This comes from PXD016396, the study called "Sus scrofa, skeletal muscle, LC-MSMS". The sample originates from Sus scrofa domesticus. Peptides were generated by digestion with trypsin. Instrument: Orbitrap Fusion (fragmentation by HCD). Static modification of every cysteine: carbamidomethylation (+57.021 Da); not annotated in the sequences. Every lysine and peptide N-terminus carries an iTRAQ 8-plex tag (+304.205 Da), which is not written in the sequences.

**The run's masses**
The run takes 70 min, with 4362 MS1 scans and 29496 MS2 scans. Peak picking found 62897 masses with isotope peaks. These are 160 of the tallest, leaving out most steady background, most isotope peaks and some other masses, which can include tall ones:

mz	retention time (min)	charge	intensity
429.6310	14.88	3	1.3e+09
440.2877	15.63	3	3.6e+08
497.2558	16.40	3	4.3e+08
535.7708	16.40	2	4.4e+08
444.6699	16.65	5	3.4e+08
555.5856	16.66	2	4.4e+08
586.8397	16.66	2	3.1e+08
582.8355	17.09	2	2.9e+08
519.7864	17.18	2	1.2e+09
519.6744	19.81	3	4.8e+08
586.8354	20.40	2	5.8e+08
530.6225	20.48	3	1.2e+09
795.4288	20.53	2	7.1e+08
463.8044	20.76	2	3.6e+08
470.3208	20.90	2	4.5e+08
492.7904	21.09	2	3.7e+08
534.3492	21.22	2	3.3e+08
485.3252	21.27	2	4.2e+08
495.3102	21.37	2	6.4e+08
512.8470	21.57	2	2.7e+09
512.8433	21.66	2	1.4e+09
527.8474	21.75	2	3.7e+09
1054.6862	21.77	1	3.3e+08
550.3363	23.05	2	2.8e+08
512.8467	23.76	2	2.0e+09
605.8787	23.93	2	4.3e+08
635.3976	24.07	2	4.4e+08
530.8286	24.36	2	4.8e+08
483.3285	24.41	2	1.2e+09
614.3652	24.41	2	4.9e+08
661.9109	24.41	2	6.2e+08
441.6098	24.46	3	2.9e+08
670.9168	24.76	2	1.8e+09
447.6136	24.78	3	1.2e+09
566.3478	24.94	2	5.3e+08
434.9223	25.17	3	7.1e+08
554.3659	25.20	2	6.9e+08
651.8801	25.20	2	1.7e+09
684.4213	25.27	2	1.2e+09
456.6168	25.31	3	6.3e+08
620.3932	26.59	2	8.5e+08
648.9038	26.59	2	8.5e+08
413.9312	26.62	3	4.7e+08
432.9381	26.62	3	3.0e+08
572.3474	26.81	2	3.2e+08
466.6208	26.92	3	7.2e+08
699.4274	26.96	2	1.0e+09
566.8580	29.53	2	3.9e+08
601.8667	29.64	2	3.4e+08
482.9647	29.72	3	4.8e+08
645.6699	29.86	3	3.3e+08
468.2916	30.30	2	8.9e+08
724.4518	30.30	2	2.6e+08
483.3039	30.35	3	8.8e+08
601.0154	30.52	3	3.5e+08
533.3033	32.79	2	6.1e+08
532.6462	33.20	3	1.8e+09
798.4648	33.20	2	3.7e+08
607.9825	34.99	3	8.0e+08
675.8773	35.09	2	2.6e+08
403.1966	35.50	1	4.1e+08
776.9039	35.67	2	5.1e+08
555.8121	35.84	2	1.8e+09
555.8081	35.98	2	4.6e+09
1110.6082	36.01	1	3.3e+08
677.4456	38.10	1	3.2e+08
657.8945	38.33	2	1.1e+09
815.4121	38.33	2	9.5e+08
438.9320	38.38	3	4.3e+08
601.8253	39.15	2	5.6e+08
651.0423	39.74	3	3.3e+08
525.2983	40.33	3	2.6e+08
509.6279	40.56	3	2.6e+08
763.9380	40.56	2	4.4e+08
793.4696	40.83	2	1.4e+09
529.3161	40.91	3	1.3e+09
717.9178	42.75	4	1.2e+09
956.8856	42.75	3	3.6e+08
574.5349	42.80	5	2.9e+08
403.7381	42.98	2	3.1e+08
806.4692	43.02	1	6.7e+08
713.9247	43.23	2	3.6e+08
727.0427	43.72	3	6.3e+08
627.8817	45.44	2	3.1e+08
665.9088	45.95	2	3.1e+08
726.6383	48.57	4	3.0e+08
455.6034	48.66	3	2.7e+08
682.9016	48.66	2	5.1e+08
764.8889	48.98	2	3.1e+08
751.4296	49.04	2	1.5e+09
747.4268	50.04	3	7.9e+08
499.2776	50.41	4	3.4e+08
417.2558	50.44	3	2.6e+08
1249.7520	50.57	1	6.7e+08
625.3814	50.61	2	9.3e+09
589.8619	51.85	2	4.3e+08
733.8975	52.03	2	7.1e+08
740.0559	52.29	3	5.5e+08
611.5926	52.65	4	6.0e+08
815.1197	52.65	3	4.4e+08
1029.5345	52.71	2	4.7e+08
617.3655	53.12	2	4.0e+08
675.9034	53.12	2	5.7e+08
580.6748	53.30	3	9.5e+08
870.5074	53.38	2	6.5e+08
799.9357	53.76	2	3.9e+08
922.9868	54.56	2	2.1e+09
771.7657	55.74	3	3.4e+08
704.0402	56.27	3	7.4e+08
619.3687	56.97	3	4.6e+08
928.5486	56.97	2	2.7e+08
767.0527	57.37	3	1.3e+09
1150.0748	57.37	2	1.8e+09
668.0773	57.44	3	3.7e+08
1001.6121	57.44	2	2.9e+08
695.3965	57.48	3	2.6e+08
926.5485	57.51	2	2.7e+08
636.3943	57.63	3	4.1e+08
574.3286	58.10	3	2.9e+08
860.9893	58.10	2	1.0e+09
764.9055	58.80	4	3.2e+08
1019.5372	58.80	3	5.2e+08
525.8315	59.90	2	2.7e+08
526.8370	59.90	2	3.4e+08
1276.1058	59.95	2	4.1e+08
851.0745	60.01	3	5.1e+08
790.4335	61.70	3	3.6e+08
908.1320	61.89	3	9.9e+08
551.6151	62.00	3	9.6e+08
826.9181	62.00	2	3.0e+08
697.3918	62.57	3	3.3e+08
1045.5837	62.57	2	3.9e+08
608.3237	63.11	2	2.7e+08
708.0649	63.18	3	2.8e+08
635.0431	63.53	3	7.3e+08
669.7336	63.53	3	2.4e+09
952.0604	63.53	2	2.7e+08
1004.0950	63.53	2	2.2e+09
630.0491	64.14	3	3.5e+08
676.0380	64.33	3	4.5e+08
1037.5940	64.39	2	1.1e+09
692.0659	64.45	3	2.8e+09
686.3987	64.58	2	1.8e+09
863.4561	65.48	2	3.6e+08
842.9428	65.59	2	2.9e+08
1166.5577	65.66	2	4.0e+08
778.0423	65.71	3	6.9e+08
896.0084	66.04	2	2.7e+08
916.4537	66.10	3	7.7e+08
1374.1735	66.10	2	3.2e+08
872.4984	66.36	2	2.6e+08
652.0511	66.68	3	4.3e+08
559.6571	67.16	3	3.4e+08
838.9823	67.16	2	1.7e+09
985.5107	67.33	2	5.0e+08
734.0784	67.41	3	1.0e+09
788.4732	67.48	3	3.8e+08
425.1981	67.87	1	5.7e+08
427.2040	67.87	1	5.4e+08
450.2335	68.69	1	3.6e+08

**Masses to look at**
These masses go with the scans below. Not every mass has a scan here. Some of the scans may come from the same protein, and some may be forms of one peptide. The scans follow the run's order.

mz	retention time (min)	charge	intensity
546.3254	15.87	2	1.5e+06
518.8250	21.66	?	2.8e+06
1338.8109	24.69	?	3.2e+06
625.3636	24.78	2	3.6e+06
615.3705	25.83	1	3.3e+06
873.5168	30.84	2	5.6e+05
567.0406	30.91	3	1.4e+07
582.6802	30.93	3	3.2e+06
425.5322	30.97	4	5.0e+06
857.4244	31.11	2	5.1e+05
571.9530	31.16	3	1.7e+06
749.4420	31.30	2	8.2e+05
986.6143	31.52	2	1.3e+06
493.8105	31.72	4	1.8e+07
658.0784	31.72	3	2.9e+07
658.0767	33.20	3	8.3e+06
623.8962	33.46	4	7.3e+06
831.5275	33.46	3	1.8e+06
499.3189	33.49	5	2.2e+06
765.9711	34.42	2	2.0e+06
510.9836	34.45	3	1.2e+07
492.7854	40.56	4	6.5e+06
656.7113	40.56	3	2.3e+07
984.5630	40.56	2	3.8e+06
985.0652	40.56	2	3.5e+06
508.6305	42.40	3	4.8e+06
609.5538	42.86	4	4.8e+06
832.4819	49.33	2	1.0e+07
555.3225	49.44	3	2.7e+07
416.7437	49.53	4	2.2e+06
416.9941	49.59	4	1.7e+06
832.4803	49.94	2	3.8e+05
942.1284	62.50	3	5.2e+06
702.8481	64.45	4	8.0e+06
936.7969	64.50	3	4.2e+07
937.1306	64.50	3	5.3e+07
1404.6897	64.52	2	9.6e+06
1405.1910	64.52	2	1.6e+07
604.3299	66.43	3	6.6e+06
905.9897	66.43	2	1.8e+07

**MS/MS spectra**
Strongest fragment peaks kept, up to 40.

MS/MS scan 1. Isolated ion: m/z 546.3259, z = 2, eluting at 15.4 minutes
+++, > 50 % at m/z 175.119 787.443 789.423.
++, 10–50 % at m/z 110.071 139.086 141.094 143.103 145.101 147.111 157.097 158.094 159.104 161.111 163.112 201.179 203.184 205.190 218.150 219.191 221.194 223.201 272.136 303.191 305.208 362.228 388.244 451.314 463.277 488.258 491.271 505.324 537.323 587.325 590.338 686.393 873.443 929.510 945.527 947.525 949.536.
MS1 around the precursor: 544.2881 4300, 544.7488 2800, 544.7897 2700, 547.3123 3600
Peak identities: y1-NH3 at 158.09; y1 at 175.12; y2-NH3 at 272.14; y4 at 488.26; b2 at 505.32; parent-H2O^2 at 537.32; y5 at 587.33; y6 at 686.39
ID: TVVAQNR
How sure: 0.98
Protein: a variant or close relative of Titin (A0A480SN35)

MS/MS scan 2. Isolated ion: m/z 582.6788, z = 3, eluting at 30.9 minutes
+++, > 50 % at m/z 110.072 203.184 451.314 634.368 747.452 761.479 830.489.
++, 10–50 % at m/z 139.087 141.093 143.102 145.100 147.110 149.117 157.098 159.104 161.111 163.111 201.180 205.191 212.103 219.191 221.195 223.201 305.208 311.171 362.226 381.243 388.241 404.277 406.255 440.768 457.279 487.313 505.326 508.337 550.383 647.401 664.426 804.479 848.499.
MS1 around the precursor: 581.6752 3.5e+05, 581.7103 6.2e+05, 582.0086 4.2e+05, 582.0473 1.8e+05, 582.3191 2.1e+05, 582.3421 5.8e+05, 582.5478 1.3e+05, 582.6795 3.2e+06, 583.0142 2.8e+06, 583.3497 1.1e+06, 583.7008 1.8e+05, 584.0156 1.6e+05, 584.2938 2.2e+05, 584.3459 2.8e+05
Peak identities: immonium H at 110.07; internal PN at 212.10; internal PNV at 311.17; y4^2 at 381.24; b1 at 406.26; y1 at 451.31; b2-H2O at 487.31; b2 at 505.33; y2 at 550.38; b3 at 634.37; y3-NH3 at 647.40; y3 at 664.43; b4 at 747.45; y4 at 761.48; b5-H2O at 830.49; b5 at 848.50
ID: TVELTHPNVK
How sure: 0.99
Protein: a variant or close relative of Titin (A0A480SN35)

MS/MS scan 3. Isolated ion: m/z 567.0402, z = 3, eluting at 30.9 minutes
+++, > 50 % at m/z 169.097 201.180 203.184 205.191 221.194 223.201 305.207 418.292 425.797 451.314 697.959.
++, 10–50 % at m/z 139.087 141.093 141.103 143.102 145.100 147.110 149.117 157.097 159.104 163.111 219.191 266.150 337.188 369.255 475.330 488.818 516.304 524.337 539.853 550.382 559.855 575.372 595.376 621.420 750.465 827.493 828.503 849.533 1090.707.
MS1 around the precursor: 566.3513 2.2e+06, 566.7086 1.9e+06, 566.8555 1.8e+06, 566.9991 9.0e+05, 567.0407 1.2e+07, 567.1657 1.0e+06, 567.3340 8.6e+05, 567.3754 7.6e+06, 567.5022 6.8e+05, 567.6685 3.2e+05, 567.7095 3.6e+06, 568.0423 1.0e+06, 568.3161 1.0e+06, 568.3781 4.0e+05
Peak identities: tag ion at 305.21; b1 at 418.29; b2^2 at 425.80; y1 at 451.31; b3^2 at 475.33; b4^2 at 539.85; y2 at 550.38; b5^2 at 575.37; y3 at 621.42; y4 at 750.47; y5 at 849.53
ID: LKVEAVK
How sure: 0.99
Protein: a variant or close relative of Titin (A0A480SN35)

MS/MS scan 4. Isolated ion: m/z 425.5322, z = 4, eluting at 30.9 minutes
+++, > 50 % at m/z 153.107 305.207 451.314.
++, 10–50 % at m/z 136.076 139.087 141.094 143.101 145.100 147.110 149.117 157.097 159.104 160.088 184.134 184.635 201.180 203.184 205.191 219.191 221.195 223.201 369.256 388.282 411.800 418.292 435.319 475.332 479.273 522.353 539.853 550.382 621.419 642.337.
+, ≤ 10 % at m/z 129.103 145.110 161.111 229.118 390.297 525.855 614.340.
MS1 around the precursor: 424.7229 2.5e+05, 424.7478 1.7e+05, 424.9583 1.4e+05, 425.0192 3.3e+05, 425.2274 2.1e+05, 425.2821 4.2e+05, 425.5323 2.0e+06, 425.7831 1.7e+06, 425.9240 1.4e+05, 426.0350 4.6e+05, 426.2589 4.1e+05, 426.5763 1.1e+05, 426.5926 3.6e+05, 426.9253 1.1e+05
Same neutral mass as scan 3, at another charge and at about the same time. Shared peaks include scan 3's b1, b3^2, b4^2, y1, y2 and y3.
Peak identities: tag ion at 305.21; a1 at 390.30; b1 at 418.29; y1 at 451.31; b3^2 at 475.33; b4^2 at 539.85; y2 at 550.38; y3 at 621.42
ID: LKVEAVK
How sure: 0.95
Protein: a variant or close relative of Titin (A0A480SN35)

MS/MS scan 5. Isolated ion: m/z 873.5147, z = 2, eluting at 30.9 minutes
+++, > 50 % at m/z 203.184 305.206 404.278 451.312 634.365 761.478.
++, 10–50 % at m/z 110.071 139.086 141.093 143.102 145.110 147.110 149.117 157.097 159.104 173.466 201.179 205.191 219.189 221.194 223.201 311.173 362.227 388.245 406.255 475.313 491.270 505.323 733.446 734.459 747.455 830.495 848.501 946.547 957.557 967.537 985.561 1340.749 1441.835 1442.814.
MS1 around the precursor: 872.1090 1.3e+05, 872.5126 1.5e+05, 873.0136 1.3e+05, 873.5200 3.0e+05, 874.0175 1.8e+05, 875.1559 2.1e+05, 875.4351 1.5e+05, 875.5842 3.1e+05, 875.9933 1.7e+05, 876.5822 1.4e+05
The same neutral mass as scan 2, at another charge and at about the same time. Recurring here: that scan's b1, b2, b3, b4, b5, y1 and y4.
Peak identities: immonium H at 110.07; b1 at 406.26; y1 at 451.31; b2 at 505.32; b3 at 634.37; b4 at 747.46; y4 at 761.48; b5-H2O at 830.50; b5 at 848.50; a6 at 957.56; b6-H2O at 967.54; b6 at 985.56; y9 at 1340.75
ID: TVELTHPNVK
How sure: 0.99
Protein: a variant or close relative of Titin (A0A480SN35)

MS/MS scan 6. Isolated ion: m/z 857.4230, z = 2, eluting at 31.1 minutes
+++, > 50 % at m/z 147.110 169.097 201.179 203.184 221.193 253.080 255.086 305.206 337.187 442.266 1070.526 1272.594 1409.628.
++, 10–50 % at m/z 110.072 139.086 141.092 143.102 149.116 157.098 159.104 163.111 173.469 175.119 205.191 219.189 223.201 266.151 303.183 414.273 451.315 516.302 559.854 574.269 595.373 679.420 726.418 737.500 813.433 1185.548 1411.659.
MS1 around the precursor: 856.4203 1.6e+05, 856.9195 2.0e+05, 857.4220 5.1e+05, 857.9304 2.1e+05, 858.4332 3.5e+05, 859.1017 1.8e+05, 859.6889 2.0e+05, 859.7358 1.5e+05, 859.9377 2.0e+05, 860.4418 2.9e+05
Peak identities: immonium H at 110.07; y1 at 175.12; y3 at 303.18; a1 at 414.27; b1 at 442.27; b8-H2O^2 at 574.27; y7 at 813.43; y10 at 1070.53; y11 at 1185.55; y12 at 1272.59; b10 at 1411.66
ID: HSDAGEYTFVAGR
How sure: 0.99
Protein: a variant or close relative of Titin (A0A480SN35)

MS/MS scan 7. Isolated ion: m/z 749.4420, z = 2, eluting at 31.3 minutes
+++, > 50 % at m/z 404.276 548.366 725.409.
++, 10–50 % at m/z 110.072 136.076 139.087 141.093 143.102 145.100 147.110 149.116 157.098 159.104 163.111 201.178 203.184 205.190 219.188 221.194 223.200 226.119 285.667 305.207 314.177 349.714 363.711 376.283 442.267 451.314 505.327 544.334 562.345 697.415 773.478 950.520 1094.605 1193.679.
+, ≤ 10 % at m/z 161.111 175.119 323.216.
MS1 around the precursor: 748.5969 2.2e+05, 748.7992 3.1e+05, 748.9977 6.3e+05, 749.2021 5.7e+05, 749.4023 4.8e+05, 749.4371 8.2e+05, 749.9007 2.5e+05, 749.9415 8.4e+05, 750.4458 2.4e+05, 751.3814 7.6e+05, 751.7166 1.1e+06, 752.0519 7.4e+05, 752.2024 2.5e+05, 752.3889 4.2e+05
Peak identities: immonium Y at 136.08; internal PQ at 226.12; a1 at 376.28; b1 at 404.28; y1 at 451.31; b2 at 505.33; b3-H2O at 544.33; y2 at 548.37; b3 at 562.35; a4 at 697.42; b4 at 725.41; y4 at 773.48; b6 at 950.52; y7 at 1094.61
ID: VTGYPQPK
How sure: 0.99
Protein: a variant or close relative of Titin (A0A480SN35)

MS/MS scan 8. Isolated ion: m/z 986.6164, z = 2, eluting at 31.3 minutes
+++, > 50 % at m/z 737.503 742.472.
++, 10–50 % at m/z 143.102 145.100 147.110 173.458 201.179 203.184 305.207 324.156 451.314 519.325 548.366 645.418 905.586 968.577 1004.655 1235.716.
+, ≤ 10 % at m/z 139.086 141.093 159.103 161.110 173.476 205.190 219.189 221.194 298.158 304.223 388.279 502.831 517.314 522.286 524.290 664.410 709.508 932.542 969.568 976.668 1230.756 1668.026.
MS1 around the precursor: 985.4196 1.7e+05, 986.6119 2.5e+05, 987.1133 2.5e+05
Peak identities: tag ion at 305.21; y1 at 451.31; y2 at 548.37; y3 at 645.42; b7^2 at 664.41; a1 at 709.51; b1 at 737.50; y4 at 742.47; b3 at 905.59; y6 at 968.58; a4 at 976.67; b4 at 1004.66; b6 at 1230.76; y9 at 1235.72
ID: KPAVPEPPPK
How sure: 0.99
Protein: a variant or close relative of Titin (A0A480SN35)

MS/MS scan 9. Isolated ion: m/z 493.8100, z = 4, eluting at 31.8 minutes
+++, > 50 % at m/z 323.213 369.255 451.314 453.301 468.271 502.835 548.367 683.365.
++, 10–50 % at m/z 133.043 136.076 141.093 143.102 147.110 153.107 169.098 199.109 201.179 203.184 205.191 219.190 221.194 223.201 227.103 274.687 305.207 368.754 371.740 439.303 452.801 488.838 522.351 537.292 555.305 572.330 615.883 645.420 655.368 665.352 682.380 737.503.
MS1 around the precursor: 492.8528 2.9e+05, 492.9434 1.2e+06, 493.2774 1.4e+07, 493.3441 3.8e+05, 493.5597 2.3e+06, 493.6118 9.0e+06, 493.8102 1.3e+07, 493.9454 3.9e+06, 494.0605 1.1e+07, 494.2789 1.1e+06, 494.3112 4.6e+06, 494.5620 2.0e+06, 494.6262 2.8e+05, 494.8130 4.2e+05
Same neutral mass as scan 8, at another charge and at about the same time. Shared peaks include that scan's b1, y1, y2 and y3.
Peak identities: internal PA at 169.10; internal PE at 227.10; y2^2 at 274.69; tag ion at 305.21; y3^2 at 323.21; b1^2 at 369.26; y4^2 at 371.74; y1 at 451.31; b3^2 at 453.30; b4^2 at 502.84; y2 at 548.37; b6^2 at 615.88; y3 at 645.42; b1 at 737.50
ID: KPAVPEPPPK
How sure: 0.99
Protein: a variant or close relative of Titin (A0A480SN35)

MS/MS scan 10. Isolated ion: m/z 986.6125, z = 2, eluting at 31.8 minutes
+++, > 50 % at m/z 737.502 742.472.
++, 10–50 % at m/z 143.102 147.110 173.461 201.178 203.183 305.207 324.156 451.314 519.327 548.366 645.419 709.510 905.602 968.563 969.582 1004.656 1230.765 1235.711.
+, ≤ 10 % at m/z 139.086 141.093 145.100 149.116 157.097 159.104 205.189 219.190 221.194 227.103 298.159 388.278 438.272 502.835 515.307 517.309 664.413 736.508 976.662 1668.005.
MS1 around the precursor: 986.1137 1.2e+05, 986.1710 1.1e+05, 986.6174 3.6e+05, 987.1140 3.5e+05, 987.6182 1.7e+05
The same neutral mass as scan 9, at another charge and at about the same time. Recurring here: scan 9's b1, y1, y2 and y3.
Peak identities: internal PE at 227.10; y1 at 451.31; y2 at 548.37; y3 at 645.42; b7^2 at 664.41; a1 at 709.51; b1 at 737.50; y4 at 742.47; b3 at 905.60; y6 at 968.56; a4 at 976.66; b4 at 1004.66; b6 at 1230.77; y9 at 1235.71
ID: KPAVPEPPPK
How sure: 0.99
Protein: a variant or close relative of Titin (A0A480SN35)

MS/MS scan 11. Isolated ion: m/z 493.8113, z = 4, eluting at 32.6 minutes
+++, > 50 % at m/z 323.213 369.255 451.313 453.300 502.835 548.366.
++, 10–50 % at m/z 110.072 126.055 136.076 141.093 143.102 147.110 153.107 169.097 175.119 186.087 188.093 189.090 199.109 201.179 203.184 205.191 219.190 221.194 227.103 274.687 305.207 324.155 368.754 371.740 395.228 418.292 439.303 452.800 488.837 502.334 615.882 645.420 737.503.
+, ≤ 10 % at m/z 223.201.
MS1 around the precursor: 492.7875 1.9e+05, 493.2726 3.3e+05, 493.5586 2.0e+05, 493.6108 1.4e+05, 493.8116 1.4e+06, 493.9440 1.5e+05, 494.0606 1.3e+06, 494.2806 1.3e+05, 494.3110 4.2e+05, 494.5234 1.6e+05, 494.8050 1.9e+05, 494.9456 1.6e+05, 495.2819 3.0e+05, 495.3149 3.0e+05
The same neutral mass as scan 8, at another charge. The peaks in common include scan 8's b1, y1, y2 and y3.
Peak identities: internal PA at 169.10; internal PE at 227.10; y2^2 at 274.69; tag ion at 305.21; y3^2 at 323.21; internal PEP at 324.16; b1^2 at 369.26; y4^2 at 371.74; y1 at 451.31; b3^2 at 453.30; b4^2 at 502.84; y2 at 548.37; b6^2 at 615.88; y3 at 645.42; b1 at 737.50
ID: KPAVPEPPPK
How sure: 0.99
Protein: a variant or close relative of Titin (A0A480SN35)

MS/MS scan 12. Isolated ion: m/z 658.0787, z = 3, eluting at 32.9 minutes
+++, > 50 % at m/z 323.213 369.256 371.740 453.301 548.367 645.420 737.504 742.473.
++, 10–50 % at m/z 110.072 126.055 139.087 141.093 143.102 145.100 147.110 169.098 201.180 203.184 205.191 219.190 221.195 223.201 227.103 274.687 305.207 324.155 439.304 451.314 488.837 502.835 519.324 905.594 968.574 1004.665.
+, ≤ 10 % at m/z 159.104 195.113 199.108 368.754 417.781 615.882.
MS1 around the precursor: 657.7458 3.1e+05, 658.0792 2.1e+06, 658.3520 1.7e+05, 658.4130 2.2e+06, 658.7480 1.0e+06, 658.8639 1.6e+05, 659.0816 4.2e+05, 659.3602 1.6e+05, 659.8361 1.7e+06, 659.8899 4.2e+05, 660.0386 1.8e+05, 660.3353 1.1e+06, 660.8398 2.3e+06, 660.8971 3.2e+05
Same neutral mass as scan 11, at another charge and at about the same time. The peaks in common include scan 11's b4^2, b6^2, y1, y2, y2^2, y3, y3^2 and y4^2.
Peak identities: internal PA at 169.10; internal PP at 195.11; internal PE at 227.10; y2^2 at 274.69; tag ion at 305.21; y3^2 at 323.21; internal PEP at 324.16; b1^2 at 369.26; y4^2 at 371.74; b2^2 at 417.78; y1 at 451.31; b3^2 at 453.30; b4^2 at 502.84; y2 at 548.37; b6^2 at 615.88; y3 at 645.42; b1 at 737.50; y4 at 742.47; b3 at 905.59; y6 at 968.57; b4 at 1004.67
ID: KPAVPEPPPK
How sure: 0.99
Protein: a variant or close relative of Titin (A0A480SN35)

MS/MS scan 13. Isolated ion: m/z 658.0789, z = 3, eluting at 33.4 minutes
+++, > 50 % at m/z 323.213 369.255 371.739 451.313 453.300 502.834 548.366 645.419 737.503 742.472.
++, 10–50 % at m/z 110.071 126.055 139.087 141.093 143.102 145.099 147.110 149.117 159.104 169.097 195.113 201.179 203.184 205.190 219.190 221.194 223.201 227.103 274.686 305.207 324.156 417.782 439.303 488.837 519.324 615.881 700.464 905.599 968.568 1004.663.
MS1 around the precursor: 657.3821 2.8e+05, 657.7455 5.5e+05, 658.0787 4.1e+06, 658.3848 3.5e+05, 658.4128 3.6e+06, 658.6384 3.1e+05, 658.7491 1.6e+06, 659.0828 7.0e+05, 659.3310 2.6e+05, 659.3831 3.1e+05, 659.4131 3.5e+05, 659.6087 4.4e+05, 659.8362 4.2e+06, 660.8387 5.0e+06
The same precursor as scan 12 and at about the same time. The peaks in common include that scan's y1, y2, y2^2, y3, y3^2, y4, y4^2 and y6.
Peak identities: internal PA at 169.10; internal PP at 195.11; internal PE at 227.10; y2^2 at 274.69; tag ion at 305.21; y3^2 at 323.21; b1^2 at 369.26; y4^2 at 371.74; b2^2 at 417.78; y1 at 451.31; b3^2 at 453.30; b4^2 at 502.83; y2 at 548.37; b6^2 at 615.88; y3 at 645.42; b1 at 737.50; y4 at 742.47; b3 at 905.60; y6 at 968.57; b4 at 1004.66
ID: KPAVPEPPPK
How sure: 0.99
Protein: a variant or close relative of Titin (A0A480SN35)

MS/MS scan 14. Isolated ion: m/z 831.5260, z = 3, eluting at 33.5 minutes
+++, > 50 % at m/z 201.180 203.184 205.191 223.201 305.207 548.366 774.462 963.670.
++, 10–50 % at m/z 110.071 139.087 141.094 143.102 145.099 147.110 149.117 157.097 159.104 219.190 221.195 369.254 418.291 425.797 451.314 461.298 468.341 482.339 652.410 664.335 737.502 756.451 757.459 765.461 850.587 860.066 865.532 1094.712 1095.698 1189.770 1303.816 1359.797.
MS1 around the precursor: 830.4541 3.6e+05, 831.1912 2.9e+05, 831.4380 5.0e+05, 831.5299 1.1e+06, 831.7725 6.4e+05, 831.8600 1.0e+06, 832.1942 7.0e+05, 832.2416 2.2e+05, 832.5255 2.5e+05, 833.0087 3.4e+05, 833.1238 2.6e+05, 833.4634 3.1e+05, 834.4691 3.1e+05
Peak identities: tag ion at 305.21; b1^2 at 369.25; b2^2 at 425.80; y1 at 451.31; b3^2 at 482.34; y2 at 548.37; y6^2 at 652.41; b1 at 737.50; y4-H2O at 756.45; y8^2 at 765.46; y4 at 774.46; b2 at 850.59; b7^2 at 860.07; b3 at 963.67; b5 at 1189.77; y6 at 1303.82
ID: KLLPEPKPEPK
How sure: 0.99
Protein: a variant or close relative of Titin (A0A480SN35)

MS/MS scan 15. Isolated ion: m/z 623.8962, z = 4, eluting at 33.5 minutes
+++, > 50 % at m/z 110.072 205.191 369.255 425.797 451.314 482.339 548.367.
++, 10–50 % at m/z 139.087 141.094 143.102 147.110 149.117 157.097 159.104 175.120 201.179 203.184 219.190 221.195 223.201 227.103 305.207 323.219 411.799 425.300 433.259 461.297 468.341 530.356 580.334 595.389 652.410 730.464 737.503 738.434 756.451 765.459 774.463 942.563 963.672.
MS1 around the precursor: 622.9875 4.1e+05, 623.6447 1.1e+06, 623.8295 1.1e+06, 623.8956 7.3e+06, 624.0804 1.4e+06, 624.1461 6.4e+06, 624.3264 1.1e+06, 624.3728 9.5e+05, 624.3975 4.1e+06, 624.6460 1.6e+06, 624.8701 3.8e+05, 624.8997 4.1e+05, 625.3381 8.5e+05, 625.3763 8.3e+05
The same neutral mass as scan 14, at another charge and at about the same time. The peaks in common include that scan's b2^2, b3, b3^2, y1, y2, y4, y6^2 and y8^2.
Peak identities: tag ion at 305.21; b1^2 at 369.26; b2^2 at 425.80; y1 at 451.31; b3^2 at 482.34; y2-H2O at 530.36; y2 at 548.37; b5^2 at 595.39; y6^2 at 652.41; b1 at 737.50; y4-H2O at 756.45; y8^2 at 765.46; y4 at 774.46; b3 at 963.67
ID: KLLPEPKPEPK
How sure: 0.99
Protein: a variant or close relative of Titin (A0A480SN35)

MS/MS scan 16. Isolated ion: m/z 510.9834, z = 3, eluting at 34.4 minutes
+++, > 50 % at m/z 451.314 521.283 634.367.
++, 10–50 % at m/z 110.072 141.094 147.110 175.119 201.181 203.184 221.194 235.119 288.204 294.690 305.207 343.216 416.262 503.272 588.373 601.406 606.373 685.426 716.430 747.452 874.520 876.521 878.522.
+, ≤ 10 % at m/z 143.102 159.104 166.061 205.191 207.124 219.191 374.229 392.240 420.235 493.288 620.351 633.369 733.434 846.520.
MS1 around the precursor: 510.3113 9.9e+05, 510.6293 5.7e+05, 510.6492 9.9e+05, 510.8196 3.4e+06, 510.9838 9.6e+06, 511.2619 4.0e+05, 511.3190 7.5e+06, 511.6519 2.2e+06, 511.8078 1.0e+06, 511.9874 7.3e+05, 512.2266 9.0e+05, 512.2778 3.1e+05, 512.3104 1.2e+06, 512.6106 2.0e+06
Peak identities: immonium H at 110.07; internal PH-CO at 207.12; internal PH at 235.12; y2^2 at 294.69; y3^2 at 343.22; b1 at 392.24; y1 at 451.31; a2 at 493.29; b2-H2O at 503.27; b2 at 521.28; y2 at 588.37; a3 at 606.37; b3 at 634.37; y3 at 685.43; b4 at 747.45; b5 at 846.52
ID: SEIIVPHK
How sure: 0.99
Protein: a variant or close relative of Titin (A0A480SN35)

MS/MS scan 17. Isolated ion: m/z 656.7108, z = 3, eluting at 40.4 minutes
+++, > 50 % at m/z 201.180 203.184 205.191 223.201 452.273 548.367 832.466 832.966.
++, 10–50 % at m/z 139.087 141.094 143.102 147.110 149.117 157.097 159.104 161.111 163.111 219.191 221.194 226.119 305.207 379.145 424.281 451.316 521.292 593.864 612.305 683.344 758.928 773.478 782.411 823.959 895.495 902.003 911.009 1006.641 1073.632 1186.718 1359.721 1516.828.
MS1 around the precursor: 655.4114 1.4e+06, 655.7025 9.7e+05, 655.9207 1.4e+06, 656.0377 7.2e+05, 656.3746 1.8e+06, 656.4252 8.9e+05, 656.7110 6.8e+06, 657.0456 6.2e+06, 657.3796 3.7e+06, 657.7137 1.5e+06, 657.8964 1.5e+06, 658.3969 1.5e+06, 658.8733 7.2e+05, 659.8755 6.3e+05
Peak identities: a1 at 424.28; y1 at 451.32; b1 at 452.27; y2 at 548.37; y8^2 at 593.86; b2 at 612.31; b3 at 683.34; y11^2 at 758.93; y4 at 773.48; b4 at 782.41; b5 at 895.50; y7 at 1073.63; y8 at 1186.72; y11 at 1516.83
ID: FCAVISGRPQPK
How sure: 0.99
Protein: a variant or close relative of Titin (A0A480SN35)

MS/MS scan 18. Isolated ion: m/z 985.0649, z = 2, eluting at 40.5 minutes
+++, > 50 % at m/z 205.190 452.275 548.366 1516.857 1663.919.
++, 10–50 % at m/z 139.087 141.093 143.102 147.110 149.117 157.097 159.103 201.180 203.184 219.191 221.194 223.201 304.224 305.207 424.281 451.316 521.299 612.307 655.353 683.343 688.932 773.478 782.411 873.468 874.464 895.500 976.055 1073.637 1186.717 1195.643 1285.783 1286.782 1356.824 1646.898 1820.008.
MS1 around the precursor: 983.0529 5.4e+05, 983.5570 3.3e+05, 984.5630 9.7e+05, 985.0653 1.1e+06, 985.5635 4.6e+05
Peak identities: a1 at 424.28; y1 at 451.32; b1 at 452.28; y2 at 548.37; b2 at 612.31; a3 at 655.35; b3 at 683.34; y4 at 773.48; b4 at 782.41; b5 at 895.50; parent-NH3^2 at 976.06; y7 at 1073.64; y8 at 1186.72; b8 at 1195.64; y9 at 1285.78; y9 isotope at 1286.78; y10 at 1356.82; y11 at 1516.86
ID: FCAVISGRPQPK as its M+1 isotope
How sure: 0.99
Protein: a variant or close relative of Titin (A0A480SN35)

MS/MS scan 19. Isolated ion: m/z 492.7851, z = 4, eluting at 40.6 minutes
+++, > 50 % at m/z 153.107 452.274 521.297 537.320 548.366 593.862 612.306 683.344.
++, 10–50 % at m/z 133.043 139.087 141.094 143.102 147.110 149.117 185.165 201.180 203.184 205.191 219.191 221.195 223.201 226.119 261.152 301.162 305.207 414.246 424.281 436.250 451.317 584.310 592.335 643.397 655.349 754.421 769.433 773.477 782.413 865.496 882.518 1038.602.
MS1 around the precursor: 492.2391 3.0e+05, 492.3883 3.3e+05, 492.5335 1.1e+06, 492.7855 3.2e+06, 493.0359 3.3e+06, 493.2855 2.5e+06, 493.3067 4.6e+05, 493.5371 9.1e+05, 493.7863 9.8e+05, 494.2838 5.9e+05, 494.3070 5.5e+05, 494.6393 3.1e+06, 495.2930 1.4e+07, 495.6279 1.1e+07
Same neutral mass as scan 17, in a different charge state and at about the same time. Shared peaks include that scan's b1, b2, b3, b4, y1, y2, y4 and y8^2.
Peak identities: immonium C(cam) at 133.04; internal PQ at 226.12; internal SGR at 301.16; internal ISGR at 414.25; a1 at 424.28; y1 at 451.32; b1 at 452.27; y7^2 at 537.32; y2 at 548.37; a2 at 584.31; y8^2 at 593.86; b2 at 612.31; y9^2 at 643.40; a3 at 655.35; b3 at 683.34; a4 at 754.42; y4 at 773.48; b4 at 782.41
ID: FCAVISGRPQPK
How sure: 0.99
Protein: a variant or close relative of Titin (A0A480SN35)

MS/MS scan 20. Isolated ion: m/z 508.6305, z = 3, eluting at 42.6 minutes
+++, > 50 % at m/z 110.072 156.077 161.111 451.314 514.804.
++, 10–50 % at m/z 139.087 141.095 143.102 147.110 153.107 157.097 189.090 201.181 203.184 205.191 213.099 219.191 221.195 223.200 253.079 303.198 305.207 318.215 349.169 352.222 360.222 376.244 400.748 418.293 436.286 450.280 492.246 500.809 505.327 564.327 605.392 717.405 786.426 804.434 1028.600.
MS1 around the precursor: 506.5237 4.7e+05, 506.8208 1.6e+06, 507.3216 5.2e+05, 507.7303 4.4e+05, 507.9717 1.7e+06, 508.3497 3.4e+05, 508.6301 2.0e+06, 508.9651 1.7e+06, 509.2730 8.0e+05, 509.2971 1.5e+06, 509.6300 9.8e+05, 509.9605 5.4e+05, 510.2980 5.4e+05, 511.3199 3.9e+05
Peak identities: immonium H at 110.07; y1 at 156.08; y2 at 213.10; b3^2 at 352.22; b4^2 at 400.75; b5^2 at 450.28; b6^2 at 514.80; b6 at 1028.60
ID: RIEPVEVALGH
How sure: 0.98
Protein: a variant or close relative of Titin (A0A480SN35)

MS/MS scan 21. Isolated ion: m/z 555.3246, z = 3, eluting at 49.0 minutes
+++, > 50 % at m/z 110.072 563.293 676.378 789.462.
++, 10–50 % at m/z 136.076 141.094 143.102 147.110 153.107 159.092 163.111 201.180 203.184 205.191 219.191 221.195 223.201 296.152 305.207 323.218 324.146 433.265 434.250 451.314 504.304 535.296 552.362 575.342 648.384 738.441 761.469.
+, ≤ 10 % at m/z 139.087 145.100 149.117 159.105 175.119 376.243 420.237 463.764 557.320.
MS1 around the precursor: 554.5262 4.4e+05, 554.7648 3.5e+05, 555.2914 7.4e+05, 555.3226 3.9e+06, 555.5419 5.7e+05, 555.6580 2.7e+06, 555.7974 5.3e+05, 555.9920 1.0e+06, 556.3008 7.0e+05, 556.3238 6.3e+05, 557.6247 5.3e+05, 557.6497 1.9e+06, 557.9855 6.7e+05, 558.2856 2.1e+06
Peak identities: immonium H at 110.07; immonium W at 159.09; internal HW at 324.15; b1 at 434.25; y1 at 451.31; b5^2 at 463.76; a2 at 535.30; y2 at 552.36; b2 at 563.29; a3 at 648.38; b3 at 676.38; y3 at 738.44; a4 at 761.47; b4 at 789.46
ID: EELLHWTK
How sure: 0.99
Protein: a variant or close relative of Titin (A0A480SN35)

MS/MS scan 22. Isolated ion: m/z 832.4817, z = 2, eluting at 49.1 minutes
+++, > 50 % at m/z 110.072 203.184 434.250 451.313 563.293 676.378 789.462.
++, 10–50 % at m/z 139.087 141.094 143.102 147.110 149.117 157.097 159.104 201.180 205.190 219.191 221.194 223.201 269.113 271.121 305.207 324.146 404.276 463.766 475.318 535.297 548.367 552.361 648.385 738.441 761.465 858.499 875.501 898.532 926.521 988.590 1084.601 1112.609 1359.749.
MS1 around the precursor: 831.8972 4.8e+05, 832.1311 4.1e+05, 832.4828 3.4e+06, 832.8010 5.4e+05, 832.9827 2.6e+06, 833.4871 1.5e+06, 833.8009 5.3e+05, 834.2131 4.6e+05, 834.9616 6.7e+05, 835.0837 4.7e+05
Same neutral mass as scan 21, at another charge and at about the same time. Shared peaks include scan 21's b1, b2, b3, b4, b5^2, y1, y2 and y3.
Peak identities: immonium H at 110.07; internal HW at 324.15; b1 at 434.25; y1 at 451.31; b5^2 at 463.77; a2 at 535.30; y2 at 552.36; b2 at 563.29; a3 at 648.39; b3 at 676.38; y3 at 738.44; a4 at 761.47; b4 at 789.46; y4 at 875.50; b5 at 926.52; y5 at 988.59; a6 at 1084.60; b6 at 1112.61
ID: EELLHWTK
How sure: 0.99
Protein: a variant or close relative of Titin (A0A480SN35)

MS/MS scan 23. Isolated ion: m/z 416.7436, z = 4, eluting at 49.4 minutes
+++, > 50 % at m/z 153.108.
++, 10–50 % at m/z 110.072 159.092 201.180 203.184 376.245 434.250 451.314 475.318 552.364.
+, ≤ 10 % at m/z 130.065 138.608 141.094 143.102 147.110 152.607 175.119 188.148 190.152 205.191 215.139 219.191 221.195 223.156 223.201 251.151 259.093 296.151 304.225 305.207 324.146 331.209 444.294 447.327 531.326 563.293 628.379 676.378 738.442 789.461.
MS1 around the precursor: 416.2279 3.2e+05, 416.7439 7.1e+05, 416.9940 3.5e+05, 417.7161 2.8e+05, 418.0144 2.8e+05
The same neutral mass as scan 22, at another charge and at about the same time. Shared peaks include scan 22's b1, b2, b3, b4, y1, y2 and y3.
Peak identities: immonium H at 110.07; immonium W at 159.09; b1 at 434.25; y1 at 451.31; y2 at 552.36; b2 at 563.29; b3 at 676.38; y3 at 738.44; b4 at 789.46
ID: EELLHWTK
How sure: 0.99
Protein: a variant or close relative of Titin (A0A480SN35)

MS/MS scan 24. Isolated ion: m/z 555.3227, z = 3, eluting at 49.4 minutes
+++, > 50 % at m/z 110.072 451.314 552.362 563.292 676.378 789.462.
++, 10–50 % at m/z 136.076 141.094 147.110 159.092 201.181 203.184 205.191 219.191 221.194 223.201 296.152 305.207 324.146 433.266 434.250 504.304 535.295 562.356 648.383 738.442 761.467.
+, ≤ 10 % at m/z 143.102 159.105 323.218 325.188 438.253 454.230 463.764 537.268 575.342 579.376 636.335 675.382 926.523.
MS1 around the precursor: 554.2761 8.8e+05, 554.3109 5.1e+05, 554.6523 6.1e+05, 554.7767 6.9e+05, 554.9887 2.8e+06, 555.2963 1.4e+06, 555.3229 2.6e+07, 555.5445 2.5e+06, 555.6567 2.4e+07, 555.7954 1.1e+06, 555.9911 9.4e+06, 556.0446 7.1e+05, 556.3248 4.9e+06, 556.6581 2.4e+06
Same neutral mass as scan 23, in a different charge state and at about the same time. The peaks in common include scan 23's b1, b2, b3, b4, y1, y2 and y3.
Peak identities: immonium H at 110.07; immonium W at 159.09; internal HW-CO at 296.15; internal HW at 324.15; b1 at 434.25; y4^2 at 438.25; y1 at 451.31; b5^2 at 463.76; a2 at 535.30; y2 at 552.36; b2 at 563.29; a3 at 648.38; b3 at 676.38; y3 at 738.44; a4 at 761.47; b4 at 789.46; b5 at 926.52
ID: EELLHWTK
How sure: 0.99
Protein: a variant or close relative of Titin (A0A480SN35)

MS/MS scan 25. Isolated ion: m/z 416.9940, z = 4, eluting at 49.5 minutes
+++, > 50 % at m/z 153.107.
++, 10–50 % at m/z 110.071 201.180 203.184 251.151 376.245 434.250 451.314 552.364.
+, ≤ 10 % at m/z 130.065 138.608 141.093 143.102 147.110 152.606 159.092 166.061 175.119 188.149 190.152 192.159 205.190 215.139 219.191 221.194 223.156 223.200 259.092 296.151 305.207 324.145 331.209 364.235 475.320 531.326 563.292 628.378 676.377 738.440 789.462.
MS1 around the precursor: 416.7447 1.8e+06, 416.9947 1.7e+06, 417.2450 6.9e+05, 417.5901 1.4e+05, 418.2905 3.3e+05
Peak identities: immonium H at 110.07; immonium W at 159.09; internal LLH at 364.24; b1 at 434.25; y1 at 451.31; y2 at 552.36; b2 at 563.29; b3 at 676.38; y3 at 738.44; b4 at 789.46
ID: EELLHWTK as its M+1 isotope
How sure: 0.99
Protein: a variant or close relative of Titin (A0A480SN35)

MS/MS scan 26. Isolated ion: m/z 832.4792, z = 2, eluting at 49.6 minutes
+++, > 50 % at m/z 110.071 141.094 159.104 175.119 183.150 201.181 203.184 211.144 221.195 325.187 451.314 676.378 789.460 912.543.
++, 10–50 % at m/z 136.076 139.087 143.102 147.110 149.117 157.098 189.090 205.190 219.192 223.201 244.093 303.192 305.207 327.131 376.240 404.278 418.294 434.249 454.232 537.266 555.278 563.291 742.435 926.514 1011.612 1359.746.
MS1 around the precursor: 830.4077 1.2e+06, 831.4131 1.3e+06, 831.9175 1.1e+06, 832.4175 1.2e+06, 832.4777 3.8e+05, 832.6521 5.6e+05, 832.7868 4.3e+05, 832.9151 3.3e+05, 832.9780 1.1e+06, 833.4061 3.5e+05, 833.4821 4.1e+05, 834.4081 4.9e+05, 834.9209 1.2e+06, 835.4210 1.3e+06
Same neutral mass as scan 23, at another charge and at about the same time. Recurring here: that scan's b1, b2, b3, b4 and y1.
Peak identities: immonium H at 110.07; tag ion at 305.21; b1 at 434.25; y1 at 451.31; b2 at 563.29; b3 at 676.38; b4 at 789.46; b5 at 926.51
ID: EELLHWTK
How sure: 0.98
Protein: a variant or close relative of Titin (A0A480SN35)

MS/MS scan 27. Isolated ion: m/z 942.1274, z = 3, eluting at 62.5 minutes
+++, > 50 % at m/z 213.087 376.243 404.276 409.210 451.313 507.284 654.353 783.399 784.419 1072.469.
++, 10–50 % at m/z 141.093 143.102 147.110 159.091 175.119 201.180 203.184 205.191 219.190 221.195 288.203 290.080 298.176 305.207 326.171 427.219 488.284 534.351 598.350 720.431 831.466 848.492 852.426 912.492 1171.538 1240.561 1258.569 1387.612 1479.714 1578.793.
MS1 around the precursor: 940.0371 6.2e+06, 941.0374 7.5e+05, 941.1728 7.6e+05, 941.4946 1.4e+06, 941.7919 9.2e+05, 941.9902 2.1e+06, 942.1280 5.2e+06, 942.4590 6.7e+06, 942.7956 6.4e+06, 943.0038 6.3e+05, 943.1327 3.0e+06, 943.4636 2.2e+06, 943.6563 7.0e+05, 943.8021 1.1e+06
Peak identities: immonium W at 159.09; internal PD at 213.09; internal EC at 290.08; internal PDI at 326.17; b1 at 376.24; internal PDIT at 427.22; y1 at 451.31; b2 at 507.28; y2-CH4SO at 534.35; y2 at 598.35; b3 at 654.35; y3-CH4SO at 720.43; b4 at 783.40; y3 at 784.42; y4-CH4SO at 848.49; y4 at 912.49; b6 at 1072.47; b7 at 1171.54; b8-H2O at 1240.56; b8 at 1258.57; b9 at 1387.61
ID: AMFECEVSEPDITVQWM[+15.9949]K
How sure: 0.99
Protein: a variant or close relative of Titin (A0A480SN35)

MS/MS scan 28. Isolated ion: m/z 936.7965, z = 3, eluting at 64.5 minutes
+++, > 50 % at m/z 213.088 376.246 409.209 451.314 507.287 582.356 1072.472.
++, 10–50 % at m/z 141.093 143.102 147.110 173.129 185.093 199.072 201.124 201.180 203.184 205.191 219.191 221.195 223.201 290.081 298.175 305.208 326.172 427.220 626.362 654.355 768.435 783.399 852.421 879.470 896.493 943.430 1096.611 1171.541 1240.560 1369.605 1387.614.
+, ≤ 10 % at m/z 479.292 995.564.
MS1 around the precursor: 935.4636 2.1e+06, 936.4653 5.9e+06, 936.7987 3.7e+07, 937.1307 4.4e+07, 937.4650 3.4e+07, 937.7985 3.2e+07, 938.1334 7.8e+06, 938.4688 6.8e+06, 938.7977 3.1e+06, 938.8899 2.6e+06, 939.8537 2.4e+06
Compared with scan 27, this peptide measures about 15.99 Da lighter. The peaks in common include scan 27's b1, b2, b3, b4, b6, b7, b9 and y1. Shifted by that mass: scan 27's y2 to 582.36, y3 to 768.44, y4 to 896.49.
Peak identities: internal TV-CO at 173.13; internal PD-CO at 185.09; internal TV at 201.12; internal PD at 213.09; internal EC at 290.08; internal PDI at 326.17; b1 at 376.25; internal PDIT at 427.22; y1 at 451.31; a2 at 479.29; b2 at 507.29; y2 at 582.36; a3 at 626.36; b3 at 654.36; y3 at 768.44; b4 at 783.40; y4-NH3 at 879.47; y4 at 896.49; b5 at 943.43; y5 at 995.56; b6 at 1072.47; y6 at 1096.61; b7 at 1171.54; b8-H2O at 1240.56; b9-H2O at 1369.61; b9 at 1387.61
ID: AMFECEVSEPDITVQWMK
How sure: 0.99
Protein: a variant or close relative of Titin (A0A480SN35)

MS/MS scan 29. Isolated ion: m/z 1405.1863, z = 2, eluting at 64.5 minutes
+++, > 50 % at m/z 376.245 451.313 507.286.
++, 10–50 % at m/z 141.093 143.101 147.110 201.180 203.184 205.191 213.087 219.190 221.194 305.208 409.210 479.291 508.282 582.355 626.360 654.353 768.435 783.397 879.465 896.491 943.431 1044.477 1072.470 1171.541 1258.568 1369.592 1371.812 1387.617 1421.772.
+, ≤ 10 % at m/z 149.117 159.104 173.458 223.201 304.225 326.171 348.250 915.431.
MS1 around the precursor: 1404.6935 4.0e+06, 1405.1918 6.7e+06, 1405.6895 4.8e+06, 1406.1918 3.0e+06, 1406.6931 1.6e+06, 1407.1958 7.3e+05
Peak identities: internal PD at 213.09; internal PDI at 326.17; a1 at 348.25; b1 at 376.25; y1 at 451.31; a2 at 479.29; b2 at 507.29; y2 at 582.36; a3 at 626.36; b3 at 654.35; y3 at 768.44; b4 at 783.40; y4-NH3 at 879.47; y4 at 896.49; a5 at 915.43; b5 at 943.43; a6 at 1044.48; b6 at 1072.47; b7 at 1171.54; b8 at 1258.57; b9-H2O at 1369.59; b9 at 1387.62; y9 at 1421.77
ID: AMFECEVSEPDITVQWMK as its M+1 isotope
How sure: 0.99
Protein: a variant or close relative of Titin (A0A480SN35)

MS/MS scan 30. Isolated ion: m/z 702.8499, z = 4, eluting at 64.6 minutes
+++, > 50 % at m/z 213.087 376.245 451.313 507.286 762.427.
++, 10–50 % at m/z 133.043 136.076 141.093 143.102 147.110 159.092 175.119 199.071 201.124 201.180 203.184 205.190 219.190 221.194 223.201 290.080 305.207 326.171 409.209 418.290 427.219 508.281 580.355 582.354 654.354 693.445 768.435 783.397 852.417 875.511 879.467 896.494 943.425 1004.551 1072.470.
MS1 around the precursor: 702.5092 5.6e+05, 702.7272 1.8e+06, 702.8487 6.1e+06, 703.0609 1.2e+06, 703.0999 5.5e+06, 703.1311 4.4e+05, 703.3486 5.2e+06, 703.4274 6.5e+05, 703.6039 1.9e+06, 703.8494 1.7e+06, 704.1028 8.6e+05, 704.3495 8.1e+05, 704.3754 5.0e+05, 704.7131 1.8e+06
The same neutral mass as scan 28, at another charge and at about the same time. The peaks in common include scan 28's b3, b4, b5, b6, y1, y2, y3 and y4.
Peak identities: immonium C(cam) at 133.04; immonium W at 159.09; internal PD at 213.09; internal EC at 290.08; internal PDI at 326.17; b1 at 376.25; y1 at 451.31; b2 at 507.29; y2 at 582.35; b3 at 654.35; y3 at 768.44; b4 at 783.40; y4-NH3 at 879.47; y4 at 896.49; b5 at 943.43; b6 at 1072.47
ID: AMFECEVSEPDITVQWMK
How sure: 0.99
Protein: a variant or close relative of Titin (A0A480SN35)

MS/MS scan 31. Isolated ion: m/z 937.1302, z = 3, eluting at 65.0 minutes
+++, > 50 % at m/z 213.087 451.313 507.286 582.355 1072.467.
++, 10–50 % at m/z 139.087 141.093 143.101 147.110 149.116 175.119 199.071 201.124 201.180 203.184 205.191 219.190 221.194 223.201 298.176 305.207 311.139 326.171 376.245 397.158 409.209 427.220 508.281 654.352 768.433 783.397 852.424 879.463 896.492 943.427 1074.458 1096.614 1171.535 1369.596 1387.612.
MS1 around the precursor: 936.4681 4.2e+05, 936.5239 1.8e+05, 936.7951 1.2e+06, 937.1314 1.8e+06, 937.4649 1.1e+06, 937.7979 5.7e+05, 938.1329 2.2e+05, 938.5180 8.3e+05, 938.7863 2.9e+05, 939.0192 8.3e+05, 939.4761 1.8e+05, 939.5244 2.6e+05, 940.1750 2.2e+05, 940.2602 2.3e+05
Peak identities: internal PD at 213.09; internal PDI at 326.17; b1 at 376.25; y1 at 451.31; b2 at 507.29; y2 at 582.36; b3 at 654.35; y3 at 768.43; b4 at 783.40; y4-NH3 at 879.46; y4 at 896.49; b5 at 943.43; b6 at 1072.47; y6 at 1096.61; b7 at 1171.54; b9-H2O at 1369.60; b9 at 1387.61
ID: AMFECEVSEPDITVQWMK as its M+1 isotope
How sure: 0.99
Protein: a variant or close relative of Titin (A0A480SN35)

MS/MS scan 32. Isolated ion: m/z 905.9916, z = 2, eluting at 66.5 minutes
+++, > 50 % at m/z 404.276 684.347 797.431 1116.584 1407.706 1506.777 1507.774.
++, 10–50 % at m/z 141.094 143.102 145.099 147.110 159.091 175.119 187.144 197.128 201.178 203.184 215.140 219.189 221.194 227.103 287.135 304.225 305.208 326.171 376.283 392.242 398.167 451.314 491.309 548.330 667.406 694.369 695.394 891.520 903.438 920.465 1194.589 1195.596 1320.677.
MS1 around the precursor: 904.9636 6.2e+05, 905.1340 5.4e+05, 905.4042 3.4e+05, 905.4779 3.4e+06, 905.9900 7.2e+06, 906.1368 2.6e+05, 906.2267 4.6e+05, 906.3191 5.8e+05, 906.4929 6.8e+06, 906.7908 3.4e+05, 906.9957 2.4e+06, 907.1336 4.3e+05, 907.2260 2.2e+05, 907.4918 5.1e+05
Peak identities: immonium W at 159.09; y1 at 175.12; internal VPE at 326.17; a1 at 376.28; b1 at 404.28; b2 at 491.31; b3 at 548.33; a4 at 667.41; y5 at 694.37; b4 at 695.39; b6 at 891.52; y7-NH3 at 903.44; y7 at 920.47; y9 at 1116.58; y11 at 1320.68; y12 at 1407.71
ID: VSGFPVPEVSWFR
How sure: 0.99
Protein: a variant or close relative of Titin (A0A480SN35)

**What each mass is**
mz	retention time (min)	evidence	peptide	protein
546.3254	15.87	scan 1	TVVAQNR	a variant or close relative of Titin (A0A480SN35)
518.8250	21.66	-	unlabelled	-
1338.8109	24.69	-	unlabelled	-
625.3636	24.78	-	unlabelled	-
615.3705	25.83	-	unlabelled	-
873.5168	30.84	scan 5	TVELTHPNVK	a variant or close relative of Titin (A0A480SN35)
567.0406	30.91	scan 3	LKVEAVK	a variant or close relative of Titin (A0A480SN35)
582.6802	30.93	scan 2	TVELTHPNVK	a variant or close relative of Titin (A0A480SN35)
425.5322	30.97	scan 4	LKVEAVK	a variant or close relative of Titin (A0A480SN35)
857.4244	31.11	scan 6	HSDAGEYTFVAGR	a variant or close relative of Titin (A0A480SN35)
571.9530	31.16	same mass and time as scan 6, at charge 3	HSDAGEYTFVAGR	a variant or close relative of Titin (A0A480SN35)
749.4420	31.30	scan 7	VTGYPQPK	a variant or close relative of Titin (A0A480SN35)
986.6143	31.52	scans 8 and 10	KPAVPEPPPK	a variant or close relative of Titin (A0A480SN35)
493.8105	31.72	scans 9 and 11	KPAVPEPPPK	a variant or close relative of Titin (A0A480SN35)
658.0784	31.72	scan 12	KPAVPEPPPK	a variant or close relative of Titin (A0A480SN35)
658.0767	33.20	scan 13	KPAVPEPPPK	a variant or close relative of Titin (A0A480SN35)
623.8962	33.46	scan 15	KLLPEPKPEPK	a variant or close relative of Titin (A0A480SN35)
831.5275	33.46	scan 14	KLLPEPKPEPK	a variant or close relative of Titin (A0A480SN35)
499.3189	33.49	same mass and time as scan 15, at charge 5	KLLPEPKPEPK	a variant or close relative of Titin (A0A480SN35)
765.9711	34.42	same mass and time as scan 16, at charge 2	SEIIVPHK	a variant or close relative of Titin (A0A480SN35)
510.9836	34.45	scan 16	SEIIVPHK	a variant or close relative of Titin (A0A480SN35)
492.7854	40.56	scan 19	FCAVISGRPQPK	a variant or close relative of Titin (A0A480SN35)
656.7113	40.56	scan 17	FCAVISGRPQPK	a variant or close relative of Titin (A0A480SN35)
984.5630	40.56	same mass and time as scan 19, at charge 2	FCAVISGRPQPK	a variant or close relative of Titin (A0A480SN35)
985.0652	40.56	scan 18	FCAVISGRPQPK as its M+1 isotope	a variant or close relative of Titin (A0A480SN35)
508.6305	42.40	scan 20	RIEPVEVALGH	a variant or close relative of Titin (A0A480SN35)
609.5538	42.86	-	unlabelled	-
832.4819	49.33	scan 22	EELLHWTK	a variant or close relative of Titin (A0A480SN35)
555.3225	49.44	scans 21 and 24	EELLHWTK	a variant or close relative of Titin (A0A480SN35)
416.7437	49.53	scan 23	EELLHWTK	a variant or close relative of Titin (A0A480SN35)
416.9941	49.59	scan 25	EELLHWTK as its M+1 isotope	a variant or close relative of Titin (A0A480SN35)
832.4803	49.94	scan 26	EELLHWTK	a variant or close relative of Titin (A0A480SN35)
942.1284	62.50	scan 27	AMFECEVSEPDITVQWM[+15.9949]K	a variant or close relative of Titin (A0A480SN35)
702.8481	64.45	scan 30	AMFECEVSEPDITVQWMK	a variant or close relative of Titin (A0A480SN35)
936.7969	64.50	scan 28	AMFECEVSEPDITVQWMK	a variant or close relative of Titin (A0A480SN35)
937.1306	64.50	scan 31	AMFECEVSEPDITVQWMK as its M+1 isotope	a variant or close relative of Titin (A0A480SN35)
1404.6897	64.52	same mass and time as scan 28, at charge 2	AMFECEVSEPDITVQWMK	a variant or close relative of Titin (A0A480SN35)
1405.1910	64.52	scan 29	AMFECEVSEPDITVQWMK as its M+1 isotope	a variant or close relative of Titin (A0A480SN35)
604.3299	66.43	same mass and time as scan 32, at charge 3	VSGFPVPEVSWFR	a variant or close relative of Titin (A0A480SN35)
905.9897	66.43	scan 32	VSGFPVPEVSWFR	a variant or close relative of Titin (A0A480SN35)

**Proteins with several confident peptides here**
- Scans 1, 2, 3, 4, 5, 6, 7, 8, 9, 10, 11, 12, 13, 14, 15, 16, 17, 18, 19, 20, 21, 22, 23, 24, 25, 26, 27, 28, 29, 30, 31 and 32: 13 peptides of Titin (A0A480SN35) or of its close relatives.